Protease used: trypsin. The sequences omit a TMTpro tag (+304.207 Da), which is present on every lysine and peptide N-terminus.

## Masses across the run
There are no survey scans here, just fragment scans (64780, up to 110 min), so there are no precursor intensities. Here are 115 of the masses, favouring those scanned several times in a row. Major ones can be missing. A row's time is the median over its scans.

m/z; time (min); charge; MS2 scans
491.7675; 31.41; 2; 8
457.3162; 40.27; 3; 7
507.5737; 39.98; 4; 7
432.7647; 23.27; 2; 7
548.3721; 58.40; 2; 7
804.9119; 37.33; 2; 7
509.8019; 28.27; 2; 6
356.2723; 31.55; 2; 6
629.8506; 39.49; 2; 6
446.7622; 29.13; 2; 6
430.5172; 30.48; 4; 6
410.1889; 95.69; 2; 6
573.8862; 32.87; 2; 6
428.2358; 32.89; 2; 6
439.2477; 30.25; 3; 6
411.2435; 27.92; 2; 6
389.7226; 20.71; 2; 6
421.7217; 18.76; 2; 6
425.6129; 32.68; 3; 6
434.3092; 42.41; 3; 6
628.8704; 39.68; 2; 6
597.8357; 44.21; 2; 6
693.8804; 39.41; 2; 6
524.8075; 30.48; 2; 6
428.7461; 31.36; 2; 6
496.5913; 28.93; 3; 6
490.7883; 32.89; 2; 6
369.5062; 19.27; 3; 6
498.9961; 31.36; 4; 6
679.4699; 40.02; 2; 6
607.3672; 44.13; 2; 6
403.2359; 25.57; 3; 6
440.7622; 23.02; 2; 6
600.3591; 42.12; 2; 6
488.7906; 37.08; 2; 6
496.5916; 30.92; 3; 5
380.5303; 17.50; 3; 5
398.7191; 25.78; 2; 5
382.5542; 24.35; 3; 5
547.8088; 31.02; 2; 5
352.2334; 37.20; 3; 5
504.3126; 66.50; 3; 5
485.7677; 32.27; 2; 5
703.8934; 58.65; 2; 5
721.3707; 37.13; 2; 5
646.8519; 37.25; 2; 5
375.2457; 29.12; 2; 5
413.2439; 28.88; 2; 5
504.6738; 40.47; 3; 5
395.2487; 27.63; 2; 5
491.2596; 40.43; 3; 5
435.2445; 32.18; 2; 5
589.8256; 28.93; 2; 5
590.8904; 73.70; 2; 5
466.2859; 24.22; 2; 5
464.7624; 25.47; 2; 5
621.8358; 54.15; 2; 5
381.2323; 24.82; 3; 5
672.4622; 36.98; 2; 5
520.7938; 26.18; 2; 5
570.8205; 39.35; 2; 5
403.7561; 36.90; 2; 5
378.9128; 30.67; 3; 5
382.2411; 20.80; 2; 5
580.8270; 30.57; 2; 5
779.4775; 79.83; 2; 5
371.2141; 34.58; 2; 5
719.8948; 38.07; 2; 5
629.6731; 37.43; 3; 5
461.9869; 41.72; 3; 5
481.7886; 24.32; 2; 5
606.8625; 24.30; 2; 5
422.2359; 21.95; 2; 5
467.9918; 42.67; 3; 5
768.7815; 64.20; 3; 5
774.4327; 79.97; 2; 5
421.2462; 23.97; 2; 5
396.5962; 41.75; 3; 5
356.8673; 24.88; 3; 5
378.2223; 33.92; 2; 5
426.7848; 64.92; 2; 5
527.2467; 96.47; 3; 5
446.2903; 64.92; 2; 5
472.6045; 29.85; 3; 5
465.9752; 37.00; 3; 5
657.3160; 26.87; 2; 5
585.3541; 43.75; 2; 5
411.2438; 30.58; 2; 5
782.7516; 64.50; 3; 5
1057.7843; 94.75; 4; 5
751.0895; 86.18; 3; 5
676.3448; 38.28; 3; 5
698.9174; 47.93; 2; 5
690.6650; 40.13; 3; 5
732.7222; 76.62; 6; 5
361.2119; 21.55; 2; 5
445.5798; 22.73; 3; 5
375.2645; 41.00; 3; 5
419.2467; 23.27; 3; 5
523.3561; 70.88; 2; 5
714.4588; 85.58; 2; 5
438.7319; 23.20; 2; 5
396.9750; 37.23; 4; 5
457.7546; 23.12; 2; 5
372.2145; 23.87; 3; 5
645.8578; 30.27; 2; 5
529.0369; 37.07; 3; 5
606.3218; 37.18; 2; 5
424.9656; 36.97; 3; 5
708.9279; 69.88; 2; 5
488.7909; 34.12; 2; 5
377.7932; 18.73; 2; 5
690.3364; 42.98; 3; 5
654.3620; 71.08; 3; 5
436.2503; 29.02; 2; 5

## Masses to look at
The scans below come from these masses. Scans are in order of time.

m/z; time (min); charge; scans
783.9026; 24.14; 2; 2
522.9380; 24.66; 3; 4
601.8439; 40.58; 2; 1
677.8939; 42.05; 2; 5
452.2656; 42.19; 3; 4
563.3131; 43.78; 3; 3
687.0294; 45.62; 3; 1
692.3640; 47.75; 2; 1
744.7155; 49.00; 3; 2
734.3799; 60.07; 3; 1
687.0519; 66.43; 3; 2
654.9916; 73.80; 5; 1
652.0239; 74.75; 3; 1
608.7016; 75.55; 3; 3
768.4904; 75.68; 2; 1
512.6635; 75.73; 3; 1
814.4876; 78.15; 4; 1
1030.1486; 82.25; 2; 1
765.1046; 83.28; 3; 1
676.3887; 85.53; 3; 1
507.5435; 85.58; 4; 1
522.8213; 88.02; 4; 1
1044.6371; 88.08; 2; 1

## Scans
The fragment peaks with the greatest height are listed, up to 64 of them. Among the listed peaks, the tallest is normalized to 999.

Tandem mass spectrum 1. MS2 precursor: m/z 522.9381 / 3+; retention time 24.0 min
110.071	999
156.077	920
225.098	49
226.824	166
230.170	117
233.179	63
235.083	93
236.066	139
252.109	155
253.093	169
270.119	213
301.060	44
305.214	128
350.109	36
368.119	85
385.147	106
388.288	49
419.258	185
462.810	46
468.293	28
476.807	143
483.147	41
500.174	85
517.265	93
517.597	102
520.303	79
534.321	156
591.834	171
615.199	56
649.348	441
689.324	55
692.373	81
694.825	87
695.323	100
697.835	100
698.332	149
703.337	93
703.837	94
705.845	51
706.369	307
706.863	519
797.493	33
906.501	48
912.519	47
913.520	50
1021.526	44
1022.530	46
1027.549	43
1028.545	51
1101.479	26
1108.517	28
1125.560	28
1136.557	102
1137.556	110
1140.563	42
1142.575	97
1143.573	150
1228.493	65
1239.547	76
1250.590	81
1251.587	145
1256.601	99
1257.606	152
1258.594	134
Ranked matches:
1) NTKDDDNH | 0.99
Identified fragments: Imm-H at 110.071, y1 at 156.077, y2-H2O at 252.109, y2-NH3 at 253.093, y2 at 270.119, tag ion at 305.214, y3-NH3 at 368.119, y3 at 385.147, b1 at 419.258, b3-NH3++ at 468.293, b3++ at 476.807, y4-NH3 at 483.147, y4 at 500.174, precursor-NH3+++ at 517.265, precursor-NH3+++ M+1 at 517.597, b2 at 520.303, b4++ at 534.321, b5++ at 591.834, y5 at 615.199, b6++ at 649.348, b7++ at 706.369

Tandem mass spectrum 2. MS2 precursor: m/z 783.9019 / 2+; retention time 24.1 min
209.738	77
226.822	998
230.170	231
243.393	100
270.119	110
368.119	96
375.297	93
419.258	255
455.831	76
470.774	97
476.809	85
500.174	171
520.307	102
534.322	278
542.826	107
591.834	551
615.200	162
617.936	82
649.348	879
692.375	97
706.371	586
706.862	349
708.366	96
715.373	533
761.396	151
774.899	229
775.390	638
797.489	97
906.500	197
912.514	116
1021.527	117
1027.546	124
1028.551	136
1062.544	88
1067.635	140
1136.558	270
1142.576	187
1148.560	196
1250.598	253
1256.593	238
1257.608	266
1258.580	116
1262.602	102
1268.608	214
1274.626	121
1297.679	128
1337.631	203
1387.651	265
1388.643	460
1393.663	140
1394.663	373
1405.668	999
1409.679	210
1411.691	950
The same neutral mass as scan 1, at another charge and at about the same time. Shared peaks include that scan's b2, b4++, b5++, b6++, b7++, y2, y4 and y5.
Ranked matches:
1) NTKDDDNH | 0.99
Identified fragments: y2 at 270.119, y3-NH3 at 368.119, b1 at 419.258, y4 at 500.174, b2 at 520.307, b4++ at 534.322, b5++ at 591.834, y5 at 615.200, b6++ at 649.348, b7++ at 706.371, precursor-H2O++ at 774.899, precursor-NH3++ at 775.390, b4 at 1067.635, y7 at 1148.560, b6 at 1297.679

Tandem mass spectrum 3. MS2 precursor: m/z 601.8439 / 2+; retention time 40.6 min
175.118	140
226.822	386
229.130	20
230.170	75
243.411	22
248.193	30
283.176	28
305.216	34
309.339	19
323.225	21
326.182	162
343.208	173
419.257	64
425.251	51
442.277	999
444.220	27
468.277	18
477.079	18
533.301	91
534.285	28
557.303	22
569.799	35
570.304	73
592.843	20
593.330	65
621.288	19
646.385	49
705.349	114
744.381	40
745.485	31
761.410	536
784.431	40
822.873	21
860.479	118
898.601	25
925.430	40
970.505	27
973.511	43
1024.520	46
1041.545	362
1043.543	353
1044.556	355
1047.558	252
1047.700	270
Ranked matches:
1) NNIDVPAR | 0.99
Identified fragments: y1 at 175.118, y2-NH3 at 229.130, tag ion at 305.216, y3-NH3 at 326.182, y3 at 343.208, b1 at 419.257, y4-NH3 at 425.251, y4 at 442.277, b2 at 533.301, y5 at 557.303, precursor-H2O++ at 592.843, precursor-NH3++ at 593.330, b3 at 646.385, b4-NH3 at 744.381, b4 at 761.410, y7 at 784.431, b5 at 860.479

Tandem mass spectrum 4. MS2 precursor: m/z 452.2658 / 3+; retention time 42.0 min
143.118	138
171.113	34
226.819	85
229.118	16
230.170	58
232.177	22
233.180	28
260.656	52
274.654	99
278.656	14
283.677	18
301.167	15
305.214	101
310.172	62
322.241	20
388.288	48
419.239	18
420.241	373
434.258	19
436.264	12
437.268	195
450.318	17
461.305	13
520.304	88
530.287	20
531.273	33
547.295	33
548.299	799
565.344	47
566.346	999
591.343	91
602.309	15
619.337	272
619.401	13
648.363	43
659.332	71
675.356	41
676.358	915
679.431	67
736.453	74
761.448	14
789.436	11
Ranked matches:
1) DQAGIDK | 0.99
Identified fragments: int GI-CO at 143.118, int GI at 171.113, int ID at 229.118, y2++ at 283.677, tag ion at 305.214, b1 at 420.241, a2 at 520.304, b2-H2O at 530.287, b2-NH3 at 531.273, b2 at 548.299, y2 at 566.346, a3 at 591.343, b3-NH3 at 602.309, b3 at 619.337, a4 at 648.363, b4-NH3 at 659.332, b4 at 676.358, y3 at 679.431, y4 at 736.453, a5 at 761.448, b5 at 789.436

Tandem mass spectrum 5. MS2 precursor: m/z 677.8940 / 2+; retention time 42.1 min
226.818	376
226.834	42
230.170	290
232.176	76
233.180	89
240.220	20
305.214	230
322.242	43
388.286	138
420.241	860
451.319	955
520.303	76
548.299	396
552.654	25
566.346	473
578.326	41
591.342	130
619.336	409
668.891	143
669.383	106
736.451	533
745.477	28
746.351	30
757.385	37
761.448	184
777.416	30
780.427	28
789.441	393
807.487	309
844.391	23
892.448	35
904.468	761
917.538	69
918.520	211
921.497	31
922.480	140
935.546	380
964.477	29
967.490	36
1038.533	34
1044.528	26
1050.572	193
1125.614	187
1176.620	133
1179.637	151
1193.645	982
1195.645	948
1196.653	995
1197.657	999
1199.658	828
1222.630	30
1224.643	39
Same neutral mass as scan 4, in a different charge state and at about the same time. Recurring here: scan 4's b1, b2, b3, b5, y2 and y4.
Ranked matches:
1) DQAGIDK | 0.98
Identified fragments: tag ion at 305.214, b1 at 420.241, y1 at 451.319, a2 at 520.303, b2 at 548.299, y2 at 566.346, a3 at 591.342, b3 at 619.336, precursor-H2O++ at 668.891, precursor-NH3++ at 669.383, y4 at 736.451, a5 at 761.448, b5 at 789.441, y5 at 807.487, b6 at 904.468, y6-H2O at 917.538, y6-NH3 at 918.520, y6 at 935.546

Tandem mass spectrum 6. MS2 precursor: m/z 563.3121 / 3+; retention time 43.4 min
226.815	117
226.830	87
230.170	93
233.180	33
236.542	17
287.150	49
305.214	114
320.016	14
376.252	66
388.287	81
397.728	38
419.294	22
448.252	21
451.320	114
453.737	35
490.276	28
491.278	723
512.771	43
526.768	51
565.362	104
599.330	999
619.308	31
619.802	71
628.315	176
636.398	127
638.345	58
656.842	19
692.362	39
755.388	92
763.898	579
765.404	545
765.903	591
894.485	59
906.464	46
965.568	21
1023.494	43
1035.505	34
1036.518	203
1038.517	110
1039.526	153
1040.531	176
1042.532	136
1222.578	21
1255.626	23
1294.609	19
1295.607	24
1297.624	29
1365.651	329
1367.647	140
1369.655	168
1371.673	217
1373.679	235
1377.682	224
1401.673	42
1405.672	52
Ranked matches:
1) ADFREEANK | 0.99
Identified fragments: tag ion at 305.214, b1 at 376.252, b4++ at 397.728, y1 at 451.320, b5-NH3++ at 453.737, b2 at 491.278, b6++ at 526.768, y2 at 565.362, y7++ at 599.330, b8++ at 619.308, y3 at 636.398, b3 at 638.345, y8++ at 656.842, y5 at 894.485, b5-NH3 at 906.464, b6-NH3 at 1035.505

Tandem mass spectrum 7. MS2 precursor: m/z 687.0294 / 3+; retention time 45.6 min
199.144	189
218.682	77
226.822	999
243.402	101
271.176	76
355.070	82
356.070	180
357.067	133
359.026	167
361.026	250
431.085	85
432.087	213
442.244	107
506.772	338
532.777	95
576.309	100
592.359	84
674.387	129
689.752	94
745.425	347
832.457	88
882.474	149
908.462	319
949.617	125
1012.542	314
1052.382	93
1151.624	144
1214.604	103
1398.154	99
Ranked matches:
1) VTSSNDPTAHAEVSAIR | 0.90
Identified fragments: y2-NH3 at 271.176, y11++ at 576.309, b3 at 592.359, y6 at 674.387, y7 at 745.425, y8 at 882.474, b6 at 908.462, y11 at 1151.624

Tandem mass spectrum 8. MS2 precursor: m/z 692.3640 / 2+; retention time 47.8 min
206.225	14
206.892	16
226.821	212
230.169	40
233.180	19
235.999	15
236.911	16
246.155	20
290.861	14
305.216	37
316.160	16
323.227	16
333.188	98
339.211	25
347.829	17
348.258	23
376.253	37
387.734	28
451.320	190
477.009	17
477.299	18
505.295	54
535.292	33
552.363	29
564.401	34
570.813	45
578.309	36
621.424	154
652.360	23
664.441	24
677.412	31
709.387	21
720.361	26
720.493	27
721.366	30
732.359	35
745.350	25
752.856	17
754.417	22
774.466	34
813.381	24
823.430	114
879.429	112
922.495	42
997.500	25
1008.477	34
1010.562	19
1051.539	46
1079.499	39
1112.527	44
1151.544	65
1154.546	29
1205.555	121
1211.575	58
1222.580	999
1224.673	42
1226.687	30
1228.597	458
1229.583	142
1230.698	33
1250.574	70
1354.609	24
Ranked matches:
1) AEFGNVESAR | 0.99
Identified fragments: y2 at 246.155, tag ion at 305.216, y3-NH3 at 316.160, y3 at 333.188, a1 at 348.258, b1 at 376.253, a2 at 477.299, b2 at 505.295, b3 at 652.360, b4 at 709.387, y7 at 732.359, b5 at 823.430, y8 at 879.429, b6 at 922.495, y9 at 1008.477, b7 at 1051.539

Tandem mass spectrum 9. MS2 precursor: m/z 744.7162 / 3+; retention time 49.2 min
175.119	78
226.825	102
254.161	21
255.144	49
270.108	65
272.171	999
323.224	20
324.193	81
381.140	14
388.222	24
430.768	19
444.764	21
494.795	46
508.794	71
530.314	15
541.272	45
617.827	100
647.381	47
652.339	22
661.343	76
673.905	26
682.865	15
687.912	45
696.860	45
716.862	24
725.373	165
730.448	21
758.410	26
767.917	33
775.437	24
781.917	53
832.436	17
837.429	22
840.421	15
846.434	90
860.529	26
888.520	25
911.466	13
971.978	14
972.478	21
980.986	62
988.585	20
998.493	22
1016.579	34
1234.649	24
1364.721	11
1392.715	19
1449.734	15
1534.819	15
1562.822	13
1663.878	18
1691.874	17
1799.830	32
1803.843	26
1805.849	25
Ranked matches:
1) RADQIQW[Dioxidation]SAGIEPGDPR | 0.90
Identified fragments: y1 at 175.119, y2-H2O at 254.161, y2-NH3 at 255.144, int PGD at 270.108, y2 at 272.171, b3++ at 324.193, b4++ at 388.222, b5++ at 444.764, b6++ at 508.794, y5 at 541.272, b7++ at 617.827, b3 at 647.381, b8-H2O++ at 652.339, b8++ at 661.343, b9++ at 696.860, b10-NH3++ at 716.862, b10++ at 725.373, b4-NH3 at 758.410, b4 at 775.437, b11++ at 781.917, b12-H2O++ at 837.429, y8 at 840.421, b12++ at 846.434, a5 at 860.529, b5 at 888.520, b15-H2O++ at 971.978, b15-NH3++ at 972.478, b15++ at 980.986, a6 at 988.585, y10 at 998.493, b6 at 1016.579, b7 at 1234.649, a9 at 1364.721, b9 at 1392.715, b10 at 1449.734, a11 at 1534.819, b11 at 1562.822, a12 at 1663.878, b12 at 1691.874

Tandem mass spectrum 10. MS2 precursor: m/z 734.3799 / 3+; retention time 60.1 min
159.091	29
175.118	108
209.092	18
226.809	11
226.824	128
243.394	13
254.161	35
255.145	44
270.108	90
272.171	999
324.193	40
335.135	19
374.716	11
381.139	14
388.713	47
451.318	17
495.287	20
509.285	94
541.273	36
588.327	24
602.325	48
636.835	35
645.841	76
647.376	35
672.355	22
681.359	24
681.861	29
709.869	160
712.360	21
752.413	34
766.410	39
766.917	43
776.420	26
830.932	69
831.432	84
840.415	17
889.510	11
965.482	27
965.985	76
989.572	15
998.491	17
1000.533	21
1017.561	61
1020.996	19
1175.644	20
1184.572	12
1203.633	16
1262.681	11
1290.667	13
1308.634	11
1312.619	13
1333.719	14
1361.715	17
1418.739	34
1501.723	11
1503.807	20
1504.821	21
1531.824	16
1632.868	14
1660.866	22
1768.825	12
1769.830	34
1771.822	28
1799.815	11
Against scan 9, the neutral mass is about 31.01 Da lighter. The peaks in common include scan 9's b3, b3++, y1, y2, y5, y8 and y10. Shifted by that mass, divided by the ion's charge: that scan's b7 to 1203.633, b7++ to 602.325, b8++ to 645.841, b9 to 1361.715, b9++ to 681.359.
Ranked matches:
1) RADQ[Deamidated]IQWSAGIEPGDPR | 0.99
Identified fragments: Imm-W at 159.091, y1 at 175.118, y2-H2O at 254.161, y2-NH3 at 255.145, int PGD at 270.108, y2 at 272.171, b3++ at 324.193, b4++ at 388.713, b6++ at 509.285, y5 at 541.273, b7++ at 602.325, b8-H2O++ at 636.835, b8++ at 645.841, b3 at 647.376, b9-H2O++ at 672.355, b9++ at 681.359, b9++ M+1 at 681.861, b10++ at 709.869, b11++ at 766.410, b11++ M+1 at 766.917, b4 at 776.420, b12++ at 830.932, b12++ M+1 at 831.432, y8 at 840.415, b5 at 889.510, b15++ at 965.482, a6 at 989.572, y10 at 998.491, b6-NH3 at 1000.533, b6 at 1017.561, a7 at 1175.644, y11 at 1184.572, b7 at 1203.633, a8 at 1262.681, b8 at 1290.667, y12 at 1312.619, a9 at 1333.719, b9 at 1361.715, b10 at 1418.739, b11 at 1531.824, a12 at 1632.868, b12 at 1660.866

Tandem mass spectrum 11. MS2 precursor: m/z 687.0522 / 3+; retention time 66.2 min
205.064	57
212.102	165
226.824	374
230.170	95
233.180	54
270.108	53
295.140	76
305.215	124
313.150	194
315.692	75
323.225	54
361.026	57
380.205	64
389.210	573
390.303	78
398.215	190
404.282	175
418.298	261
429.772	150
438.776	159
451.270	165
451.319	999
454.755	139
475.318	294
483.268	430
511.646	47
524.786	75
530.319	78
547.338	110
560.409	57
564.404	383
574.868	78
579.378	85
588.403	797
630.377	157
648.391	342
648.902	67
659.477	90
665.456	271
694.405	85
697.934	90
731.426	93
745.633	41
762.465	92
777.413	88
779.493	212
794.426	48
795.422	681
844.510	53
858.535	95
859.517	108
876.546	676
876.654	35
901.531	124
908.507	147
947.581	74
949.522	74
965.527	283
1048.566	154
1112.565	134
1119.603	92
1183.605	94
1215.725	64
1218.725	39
Ranked matches:
1) IETM[Oxidation]LGM[Oxidation]APNTLK | 0.99
Identified fragments: int GM[Oxidation] at 205.064, int PN at 212.102, int PNT-H2O at 295.140, tag ion at 305.215, int PNT at 313.150, a1 at 390.303, b1 at 418.298, y5-H2O++ at 429.772, y5++ at 438.776, y1 at 451.319, b2 at 547.338, y2 at 564.404, b3-H2O at 630.377, b3 at 648.391, y3 at 665.456, b4-CH4SO at 731.426, y4-NH3 at 762.465, b4-H2O at 777.413, y4 at 779.493, b4 at 795.422, b5-CH4SO at 844.510, y5-H2O at 858.535, y5-NH3 at 859.517, y5 at 876.546, b6-CH4SO at 901.531, b5 at 908.507, y6 at 947.581, b6 at 965.527, b7-CH4SO at 1048.566, b7 at 1112.565, b8-CH4SO at 1119.603, b8 at 1183.605

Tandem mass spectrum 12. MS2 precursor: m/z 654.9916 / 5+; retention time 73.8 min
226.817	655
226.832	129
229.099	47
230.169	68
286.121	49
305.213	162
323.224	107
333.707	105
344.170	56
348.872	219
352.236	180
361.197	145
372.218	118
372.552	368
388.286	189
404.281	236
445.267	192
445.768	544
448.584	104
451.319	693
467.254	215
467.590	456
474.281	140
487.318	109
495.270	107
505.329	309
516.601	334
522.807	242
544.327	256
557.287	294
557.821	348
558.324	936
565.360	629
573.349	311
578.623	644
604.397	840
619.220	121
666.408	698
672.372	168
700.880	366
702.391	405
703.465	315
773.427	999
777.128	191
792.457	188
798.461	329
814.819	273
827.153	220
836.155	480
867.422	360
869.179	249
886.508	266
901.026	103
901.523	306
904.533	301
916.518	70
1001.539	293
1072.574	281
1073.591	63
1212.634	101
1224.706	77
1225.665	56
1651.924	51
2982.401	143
Ranked matches:
1) VTVVATGIGM[Oxidation]DKRPEITLVTNK | 0.90
Identified fragments: tag ion at 305.213, y3++ at 333.707, b1 at 404.281, y1 at 451.319, b2-H2O at 487.318, b2 at 505.329, y2 at 565.360, b3 at 604.397, y3 at 666.408, b4 at 703.465, b17+++ at 798.461, b18+++ at 836.155, b19+++ at 869.179

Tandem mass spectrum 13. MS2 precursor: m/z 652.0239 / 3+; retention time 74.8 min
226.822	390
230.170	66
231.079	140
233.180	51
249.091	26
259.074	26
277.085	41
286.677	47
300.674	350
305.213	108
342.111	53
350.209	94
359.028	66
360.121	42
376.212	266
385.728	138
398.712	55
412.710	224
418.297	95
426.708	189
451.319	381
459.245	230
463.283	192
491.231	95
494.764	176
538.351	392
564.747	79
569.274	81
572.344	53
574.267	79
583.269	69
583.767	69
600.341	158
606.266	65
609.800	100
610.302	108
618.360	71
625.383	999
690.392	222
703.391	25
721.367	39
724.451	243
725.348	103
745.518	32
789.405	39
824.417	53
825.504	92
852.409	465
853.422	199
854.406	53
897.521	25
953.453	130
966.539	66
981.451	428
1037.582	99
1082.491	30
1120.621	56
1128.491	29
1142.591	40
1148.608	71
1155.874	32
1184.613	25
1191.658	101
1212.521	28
Ranked matches:
1) SAHVAM[Oxidation]ALYPLSAFR | 0.99
Identified fragments: b3++ at 300.674, tag ion at 305.213, b4++ at 350.209, b5++ at 385.728, b6++ at 459.245, b2 at 463.283, b7++ at 494.764, a3 at 572.344, b3 at 600.341, y6 at 690.392, y8 at 966.539, y9 at 1037.582, y10-CH4SO at 1120.621, y10 at 1184.613, y11-CH4SO at 1191.658

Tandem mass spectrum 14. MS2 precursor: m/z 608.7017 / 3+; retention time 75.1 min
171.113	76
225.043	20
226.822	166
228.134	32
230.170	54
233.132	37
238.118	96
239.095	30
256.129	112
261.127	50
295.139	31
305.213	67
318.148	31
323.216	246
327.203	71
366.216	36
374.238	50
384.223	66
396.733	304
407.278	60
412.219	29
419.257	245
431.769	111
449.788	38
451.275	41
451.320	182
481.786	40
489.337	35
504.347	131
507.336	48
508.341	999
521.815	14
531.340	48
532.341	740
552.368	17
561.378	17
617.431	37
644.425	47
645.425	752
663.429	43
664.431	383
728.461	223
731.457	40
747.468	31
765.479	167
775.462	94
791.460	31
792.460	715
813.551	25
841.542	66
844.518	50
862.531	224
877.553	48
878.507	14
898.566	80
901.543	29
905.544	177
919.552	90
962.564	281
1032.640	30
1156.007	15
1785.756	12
Ranked matches:
1) NILM[Oxidation]IGPTGVGK | 0.99
Identified fragments: int IG at 171.113, int LM[Oxidation]-CO at 233.132, int GPT-H2O at 238.118, int GPT at 256.129, int LM[Oxidation] at 261.127, tag ion at 305.213, int M[Oxidation]IG at 318.148, y5-H2O++ at 374.238, int PTGVG at 412.219, b1 at 419.257, y6++ at 431.769, y7-H2O++ at 451.275, y1 at 451.320, a2 at 504.347, y2 at 508.341, b2 at 532.341, a3 at 617.431, b3 at 645.425, y4 at 664.431, b4-CH4SO at 728.461, y5-H2O at 747.468, y5 at 765.479, b4 at 792.460, b5-CH4SO at 841.542, y6-H2O at 844.518, y6 at 862.531, a5 at 877.553, b6-CH4SO at 898.566, y7-H2O at 901.543, b5 at 905.544, y7 at 919.552, b6 at 962.564, y8 at 1032.640

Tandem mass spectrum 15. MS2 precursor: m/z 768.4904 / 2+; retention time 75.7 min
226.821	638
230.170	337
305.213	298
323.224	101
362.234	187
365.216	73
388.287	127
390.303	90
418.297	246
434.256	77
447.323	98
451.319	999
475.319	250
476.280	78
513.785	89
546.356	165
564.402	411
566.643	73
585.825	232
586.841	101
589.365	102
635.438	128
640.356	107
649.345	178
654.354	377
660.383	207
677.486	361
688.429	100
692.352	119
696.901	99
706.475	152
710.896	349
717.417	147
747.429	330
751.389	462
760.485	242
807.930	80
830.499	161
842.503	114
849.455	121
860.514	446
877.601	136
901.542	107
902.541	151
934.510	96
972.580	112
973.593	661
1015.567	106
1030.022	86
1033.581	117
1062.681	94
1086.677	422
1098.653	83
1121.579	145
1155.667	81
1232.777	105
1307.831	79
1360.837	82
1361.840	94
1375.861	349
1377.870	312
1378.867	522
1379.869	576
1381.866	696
Ranked matches:
1) LNNALAAIK | 0.99
Identified fragments: tag ion at 305.213, a1 at 390.303, b1 at 418.297, y1 at 451.319, y2 at 564.402, y3 at 635.438, y4 at 706.475, b4 at 717.417, b5 at 830.499, b6 at 901.542, b7 at 972.580
Likely interfering peptide: GIANSILIK/2 at m/z 769.00, with b2 at 475.319, b3 at 546.356, y3 at 677.486, b5 at 747.429, b6 at 860.514, y5 at 877.601, b7 at 973.593, y7 at 1062.681, b8 at 1086.677

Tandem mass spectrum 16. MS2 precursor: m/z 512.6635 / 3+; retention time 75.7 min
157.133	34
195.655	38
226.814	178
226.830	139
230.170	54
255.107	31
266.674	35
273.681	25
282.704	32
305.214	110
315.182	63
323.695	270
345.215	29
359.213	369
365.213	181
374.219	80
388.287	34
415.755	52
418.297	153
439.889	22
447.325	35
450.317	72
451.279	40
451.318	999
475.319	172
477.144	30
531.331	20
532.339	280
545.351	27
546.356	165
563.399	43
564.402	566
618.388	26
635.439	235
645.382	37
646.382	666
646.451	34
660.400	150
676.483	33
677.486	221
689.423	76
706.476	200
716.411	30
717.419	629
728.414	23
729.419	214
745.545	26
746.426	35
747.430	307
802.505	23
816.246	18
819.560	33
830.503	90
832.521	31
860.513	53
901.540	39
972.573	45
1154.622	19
Same neutral mass as scan 15, in a different charge state and at about the same time. Shared peaks include scan 15's b4, b5, b6, b7, y1, y2, y3 and y4.
Ranked matches:
1) LNNALAAIK | 0.99
Identified fragments: y2++ at 282.704, tag ion at 305.214, b1 at 418.297, y1 at 451.318, b2 at 532.339, y2 at 564.402, a3 at 618.388, y3 at 635.439, b3 at 646.382, a4 at 689.423, y4 at 706.476, b4 at 717.419, a5 at 802.505, y5 at 819.560, b5 at 830.503, b6 at 901.540, b7 at 972.573
Likely interfering peptide: GIANSILIK/3 at m/z 513.00, with b2 at 475.319, b3 at 546.356, b4 at 660.400, y3 at 677.486, b5 at 747.430, b6 at 860.513

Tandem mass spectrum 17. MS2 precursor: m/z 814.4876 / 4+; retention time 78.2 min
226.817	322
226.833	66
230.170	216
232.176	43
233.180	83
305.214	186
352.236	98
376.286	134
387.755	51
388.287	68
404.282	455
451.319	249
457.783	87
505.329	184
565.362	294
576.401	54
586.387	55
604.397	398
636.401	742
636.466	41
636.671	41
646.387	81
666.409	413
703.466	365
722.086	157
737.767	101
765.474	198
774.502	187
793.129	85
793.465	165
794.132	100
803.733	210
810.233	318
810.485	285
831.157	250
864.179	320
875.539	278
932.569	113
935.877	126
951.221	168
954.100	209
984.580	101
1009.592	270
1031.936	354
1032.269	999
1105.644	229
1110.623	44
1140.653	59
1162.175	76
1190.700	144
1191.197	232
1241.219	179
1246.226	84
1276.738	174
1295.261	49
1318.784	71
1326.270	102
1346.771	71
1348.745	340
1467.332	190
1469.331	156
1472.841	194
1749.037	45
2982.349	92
Against scan 12, this peptide measures about 16.00 Da lighter. Recurring here: that scan's b1, b2, b3, b4, y1, y2 and y3. Shifted by that mass, divided by the ion's charge: that scan's b17+++ to 793.129.
Ranked matches:
1) VTVVATGIGMDKRPEITLVTNK | 0.99
Identified fragments: tag ion at 305.214, a1 at 376.286, b1 at 404.282, y1 at 451.319, b2 at 505.329, y2 at 565.362, a3 at 576.401, b3-H2O at 586.387, b3 at 604.397, y11+++ at 636.401, b13+++ at 646.387, y3 at 666.409, b4 at 703.466, y4 at 765.474, b5 at 774.502, b17+++ at 793.129, b17+++ M+1 at 793.465, y16+++ at 794.132, precursor-NH3++++ at 810.233, precursor-NH3++++ M+1 at 810.485, b7 at 932.569, y21+++ at 951.221, y11++ at 954.100, y14++ at 1105.644, y15++ at 1162.175, y16++ at 1190.700, y16++ M+1 at 1191.197, y17++ at 1241.219, y18++ at 1276.738, b19++ at 1295.261, y9 at 1318.784, y19++ at 1326.270, b11 at 1348.745

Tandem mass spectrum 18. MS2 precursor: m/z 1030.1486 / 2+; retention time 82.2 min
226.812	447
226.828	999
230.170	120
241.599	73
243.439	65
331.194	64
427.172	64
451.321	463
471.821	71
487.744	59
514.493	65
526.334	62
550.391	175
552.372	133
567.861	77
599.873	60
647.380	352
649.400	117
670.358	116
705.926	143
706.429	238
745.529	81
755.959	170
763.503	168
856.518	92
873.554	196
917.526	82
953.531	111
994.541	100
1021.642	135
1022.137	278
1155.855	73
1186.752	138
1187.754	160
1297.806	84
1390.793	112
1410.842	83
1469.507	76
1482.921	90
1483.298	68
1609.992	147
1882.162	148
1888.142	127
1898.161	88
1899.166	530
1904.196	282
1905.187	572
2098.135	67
Ranked matches:
1) RADLIPNLVNVVK | 0.99
Identified fragments: y1 at 451.321, y2 at 550.391, b3 at 647.380, b10++ at 705.926, b10++ M+1 at 706.429, y11-NH3++ at 755.959, y4 at 763.503, b5-NH3 at 856.518, b5 at 873.554, precursor-NH3++ at 1021.642, precursor-NH3++ M+1 at 1022.137, y8 at 1186.752, y8 M+1 at 1187.754, b10 at 1410.842
Likely interfering peptide: FSMPLNIGAASDTK/2 at m/z 1030.57, with y2 at 552.372, b3 at 670.358, y7 at 953.531, b6 at 994.541, y11 at 1390.793

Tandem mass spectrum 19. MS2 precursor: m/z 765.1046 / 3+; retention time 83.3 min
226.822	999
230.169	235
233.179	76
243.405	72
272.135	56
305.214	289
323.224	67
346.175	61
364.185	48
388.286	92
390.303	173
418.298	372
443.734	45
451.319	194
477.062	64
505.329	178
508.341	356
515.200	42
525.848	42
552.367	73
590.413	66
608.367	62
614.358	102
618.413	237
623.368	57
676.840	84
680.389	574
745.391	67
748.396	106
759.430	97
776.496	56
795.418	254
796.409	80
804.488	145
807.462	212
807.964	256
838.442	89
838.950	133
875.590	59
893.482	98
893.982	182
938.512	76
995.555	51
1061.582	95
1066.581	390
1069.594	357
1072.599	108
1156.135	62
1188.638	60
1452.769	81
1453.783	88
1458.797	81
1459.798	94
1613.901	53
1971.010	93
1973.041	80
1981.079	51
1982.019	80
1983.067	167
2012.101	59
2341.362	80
Ranked matches:
1) LSLWFDKN[Deamidated]GDGK | 0.99
Identified fragments: tag ion at 305.214, a1 at 390.303, b1 at 418.298, y1 at 451.319, b2 at 505.329, y2 at 508.341, a3 at 590.413, y6++ at 614.358, b3 at 618.413, y3 at 623.368, y4 at 680.389, precursor-NH3+++ at 759.430, a4 at 776.496, y5 at 795.418, b4 at 804.488, b8++ at 807.462, b8++ M+1 at 807.964, y9++ at 838.442, y9++ M+1 at 838.950, b10++ at 893.482, b10++ M+1 at 893.982, y11++ at 938.512, b6 at 1066.581, b8 at 1613.901

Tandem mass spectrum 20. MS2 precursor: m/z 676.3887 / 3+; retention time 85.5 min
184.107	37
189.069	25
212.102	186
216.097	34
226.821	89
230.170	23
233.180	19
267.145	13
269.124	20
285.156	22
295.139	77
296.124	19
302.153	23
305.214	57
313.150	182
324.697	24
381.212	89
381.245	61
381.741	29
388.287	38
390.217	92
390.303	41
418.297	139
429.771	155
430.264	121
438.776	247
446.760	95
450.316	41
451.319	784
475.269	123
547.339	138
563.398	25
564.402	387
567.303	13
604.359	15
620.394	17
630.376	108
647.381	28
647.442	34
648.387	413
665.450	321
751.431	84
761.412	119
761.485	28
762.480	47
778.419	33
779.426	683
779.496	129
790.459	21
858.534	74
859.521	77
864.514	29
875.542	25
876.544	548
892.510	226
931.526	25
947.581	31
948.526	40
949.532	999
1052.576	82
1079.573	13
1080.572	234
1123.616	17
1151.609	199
Against scan 11, this peptide measures about 31.99 Da lighter. Shared peaks include that scan's b3, y1, y2, y3, y4, y5, y5++ and y6. Moved by the same mass: scan 11's b7 to 1080.572, b8 to 1151.609.
Ranked matches:
1) IETMLGMAPNTLK | 0.99
Identified fragments: int PN-CO at 184.107, int GM at 189.069, int PN at 212.102, int NT at 216.097, int PNT-H2O at 295.139, int MLG at 302.153, tag ion at 305.214, int PNT at 313.150, y4-H2O++ at 381.245, y4-NH3++ at 381.741, a1 at 390.303, b1 at 418.297, y5-H2O++ at 429.771, y5-NH3++ at 430.264, y5++ at 438.776, y1 at 451.319, b2 at 547.339, y2 at 564.402, a3 at 620.394, b3-H2O at 630.376, y3-H2O at 647.442, b3 at 648.387, y3 at 665.450, a4 at 751.431, b4-H2O at 761.412, y4-H2O at 761.485, b4 at 779.426, y4 at 779.496, y5-H2O at 858.534, y5-NH3 at 859.521, a5 at 864.514, y5 at 876.544, b5 at 892.510, b6-H2O at 931.526, y6 at 947.581, b6 at 949.532, a7 at 1052.576, b7 at 1080.572, a8 at 1123.616, b8 at 1151.609

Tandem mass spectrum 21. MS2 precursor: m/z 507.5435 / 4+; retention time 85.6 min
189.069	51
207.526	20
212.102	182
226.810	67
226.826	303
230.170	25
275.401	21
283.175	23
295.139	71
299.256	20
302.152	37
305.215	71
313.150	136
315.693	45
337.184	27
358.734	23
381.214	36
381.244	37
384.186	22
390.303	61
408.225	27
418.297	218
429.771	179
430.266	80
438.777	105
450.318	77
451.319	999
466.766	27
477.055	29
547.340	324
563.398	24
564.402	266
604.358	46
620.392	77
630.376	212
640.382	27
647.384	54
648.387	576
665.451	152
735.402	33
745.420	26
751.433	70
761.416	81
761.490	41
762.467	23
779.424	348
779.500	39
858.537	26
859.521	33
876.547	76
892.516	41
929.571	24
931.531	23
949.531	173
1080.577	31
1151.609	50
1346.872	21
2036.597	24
Same neutral mass as scan 20, at another charge and at about the same time. Shared peaks include that scan's b6, b7, b8, y1, y2, y3, y5 and y5++.
Ranked matches:
1) IETMLGMAPNTLK | 0.99
Identified fragments: int GM at 189.069, int PN at 212.102, int PNT-H2O at 295.139, int MLG at 302.152, tag ion at 305.215, int PNT at 313.150, y4-H2O++ at 381.244, int APNT at 384.186, a1 at 390.303, b1 at 418.297, y5-H2O++ at 429.771, y5-NH3++ at 430.266, y5++ at 438.777, y1 at 451.319, b2 at 547.340, y2 at 564.402, a3 at 620.392, b3-H2O at 630.376, b3 at 648.387, y3 at 665.451, a4 at 751.433, b4-H2O at 761.416, y4-NH3 at 762.467, b4 at 779.424, y5-H2O at 858.537, y5-NH3 at 859.521, y5 at 876.547, b5 at 892.516, y6-H2O at 929.571, b6 at 949.531, b7 at 1080.577, b8 at 1151.609

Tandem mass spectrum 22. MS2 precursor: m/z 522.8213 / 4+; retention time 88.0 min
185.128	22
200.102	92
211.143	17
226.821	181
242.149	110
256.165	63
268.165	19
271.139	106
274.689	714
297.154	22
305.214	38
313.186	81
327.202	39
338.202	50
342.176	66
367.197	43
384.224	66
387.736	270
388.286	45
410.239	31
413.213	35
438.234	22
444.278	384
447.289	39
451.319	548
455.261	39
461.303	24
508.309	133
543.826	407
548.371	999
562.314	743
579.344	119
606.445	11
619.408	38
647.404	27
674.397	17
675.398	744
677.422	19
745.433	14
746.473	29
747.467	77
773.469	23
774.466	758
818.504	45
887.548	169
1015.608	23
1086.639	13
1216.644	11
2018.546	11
Ranked matches:
1) AADIVLQAAIAAGAPK | 0.99
Identified fragments: int AI at 185.128, int QA at 200.102, int LQ at 242.149, int AAI at 256.165, int QAA at 271.139, y2++ at 274.689, int AGAP at 297.154, tag ion at 305.214, int LQA at 313.186, int AAIA at 327.202, int LQAA at 384.224, b2 at 447.289, y1 at 451.319, y2 at 548.371, b3 at 562.314, y3 at 619.408, a4 at 647.404, b4 at 675.398, a5 at 746.473, y5 at 747.467, b5 at 774.466, y6 at 818.504, b6 at 887.548, b7 at 1015.608, b8 at 1086.639

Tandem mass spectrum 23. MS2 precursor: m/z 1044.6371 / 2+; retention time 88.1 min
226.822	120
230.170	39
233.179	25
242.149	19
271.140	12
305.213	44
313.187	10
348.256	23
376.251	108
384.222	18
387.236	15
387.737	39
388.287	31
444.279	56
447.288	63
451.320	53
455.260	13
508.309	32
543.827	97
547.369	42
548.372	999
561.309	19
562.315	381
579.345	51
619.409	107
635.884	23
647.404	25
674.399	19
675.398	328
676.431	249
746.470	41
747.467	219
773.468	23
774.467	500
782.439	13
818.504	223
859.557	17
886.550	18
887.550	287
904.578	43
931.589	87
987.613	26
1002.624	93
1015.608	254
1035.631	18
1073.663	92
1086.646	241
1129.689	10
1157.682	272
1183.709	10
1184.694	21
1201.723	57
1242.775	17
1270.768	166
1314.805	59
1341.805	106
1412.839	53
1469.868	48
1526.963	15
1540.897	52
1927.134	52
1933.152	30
The same neutral mass as scan 22, in a different charge state and at about the same time. The peaks in common include that scan's b6, b7, b8, y1, y2, y3, y5 and y6.
Ranked matches:
1) AADIVLQAAIAAGAPK | 0.99
Identified fragments: int LQ at 242.149, int QAA at 271.140, tag ion at 305.213, int LQA at 313.187, a1 at 348.256, b1 at 376.251, int LQAA at 384.222, b2 at 447.288, y1 at 451.320, y2 at 548.372, b3 at 562.315, y3 at 619.409, a4 at 647.404, b4 at 675.398, y4 at 676.431, a5 at 746.470, y5 at 747.467, b5 at 774.467, y6 at 818.504, a6 at 859.557, b6 at 887.550, y7 at 931.589, a7 at 987.613, y8 at 1002.624, b7 at 1015.608, precursor-H2O++ at 1035.631, y9 at 1073.663, b8 at 1086.646, a9 at 1129.689, b9 at 1157.682, y10-NH3 at 1184.694, y10 at 1201.723, a10 at 1242.775, b10 at 1270.768, y11 at 1314.805, b11 at 1341.805, b12 at 1412.839, b13 at 1469.868, y13 at 1526.963, b14 at 1540.897

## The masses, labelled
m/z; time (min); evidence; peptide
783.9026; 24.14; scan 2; NTKDDDNH
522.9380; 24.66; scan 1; NTKDDDNH
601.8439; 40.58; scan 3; NNIDVPAR
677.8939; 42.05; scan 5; DQAGIDK
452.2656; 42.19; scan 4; DQAGIDK
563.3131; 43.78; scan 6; ADFREEANK
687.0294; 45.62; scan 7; VTSSNDPTAHAEVSAIR
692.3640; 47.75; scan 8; AEFGNVESAR
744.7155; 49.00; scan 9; RADQIQW[Dioxidation]SAGIEPGDPR
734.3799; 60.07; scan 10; RADQ[Deamidated]IQWSAGIEPGDPR
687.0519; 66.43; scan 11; IETM[Oxidation]LGM[Oxidation]APNTLK
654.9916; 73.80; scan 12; VTVVATGIGM[Oxidation]DKRPEITLVTNK
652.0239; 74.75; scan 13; SAHVAM[Oxidation]ALYPLSAFR
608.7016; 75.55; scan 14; NILM[Oxidation]IGPTGVGK
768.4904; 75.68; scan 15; LNNALAAIK
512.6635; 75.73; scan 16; LNNALAAIK
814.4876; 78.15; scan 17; VTVVATGIGMDKRPEITLVTNK
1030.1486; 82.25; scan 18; RADLIPNLVNVVK
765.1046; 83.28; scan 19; LSLWFDKN[Deamidated]GDGK
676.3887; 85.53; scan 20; IETMLGMAPNTLK
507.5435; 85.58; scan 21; IETMLGMAPNTLK
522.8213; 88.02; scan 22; AADIVLQAAIAAGAPK
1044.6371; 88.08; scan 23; AADIVLQAAIAAGAPK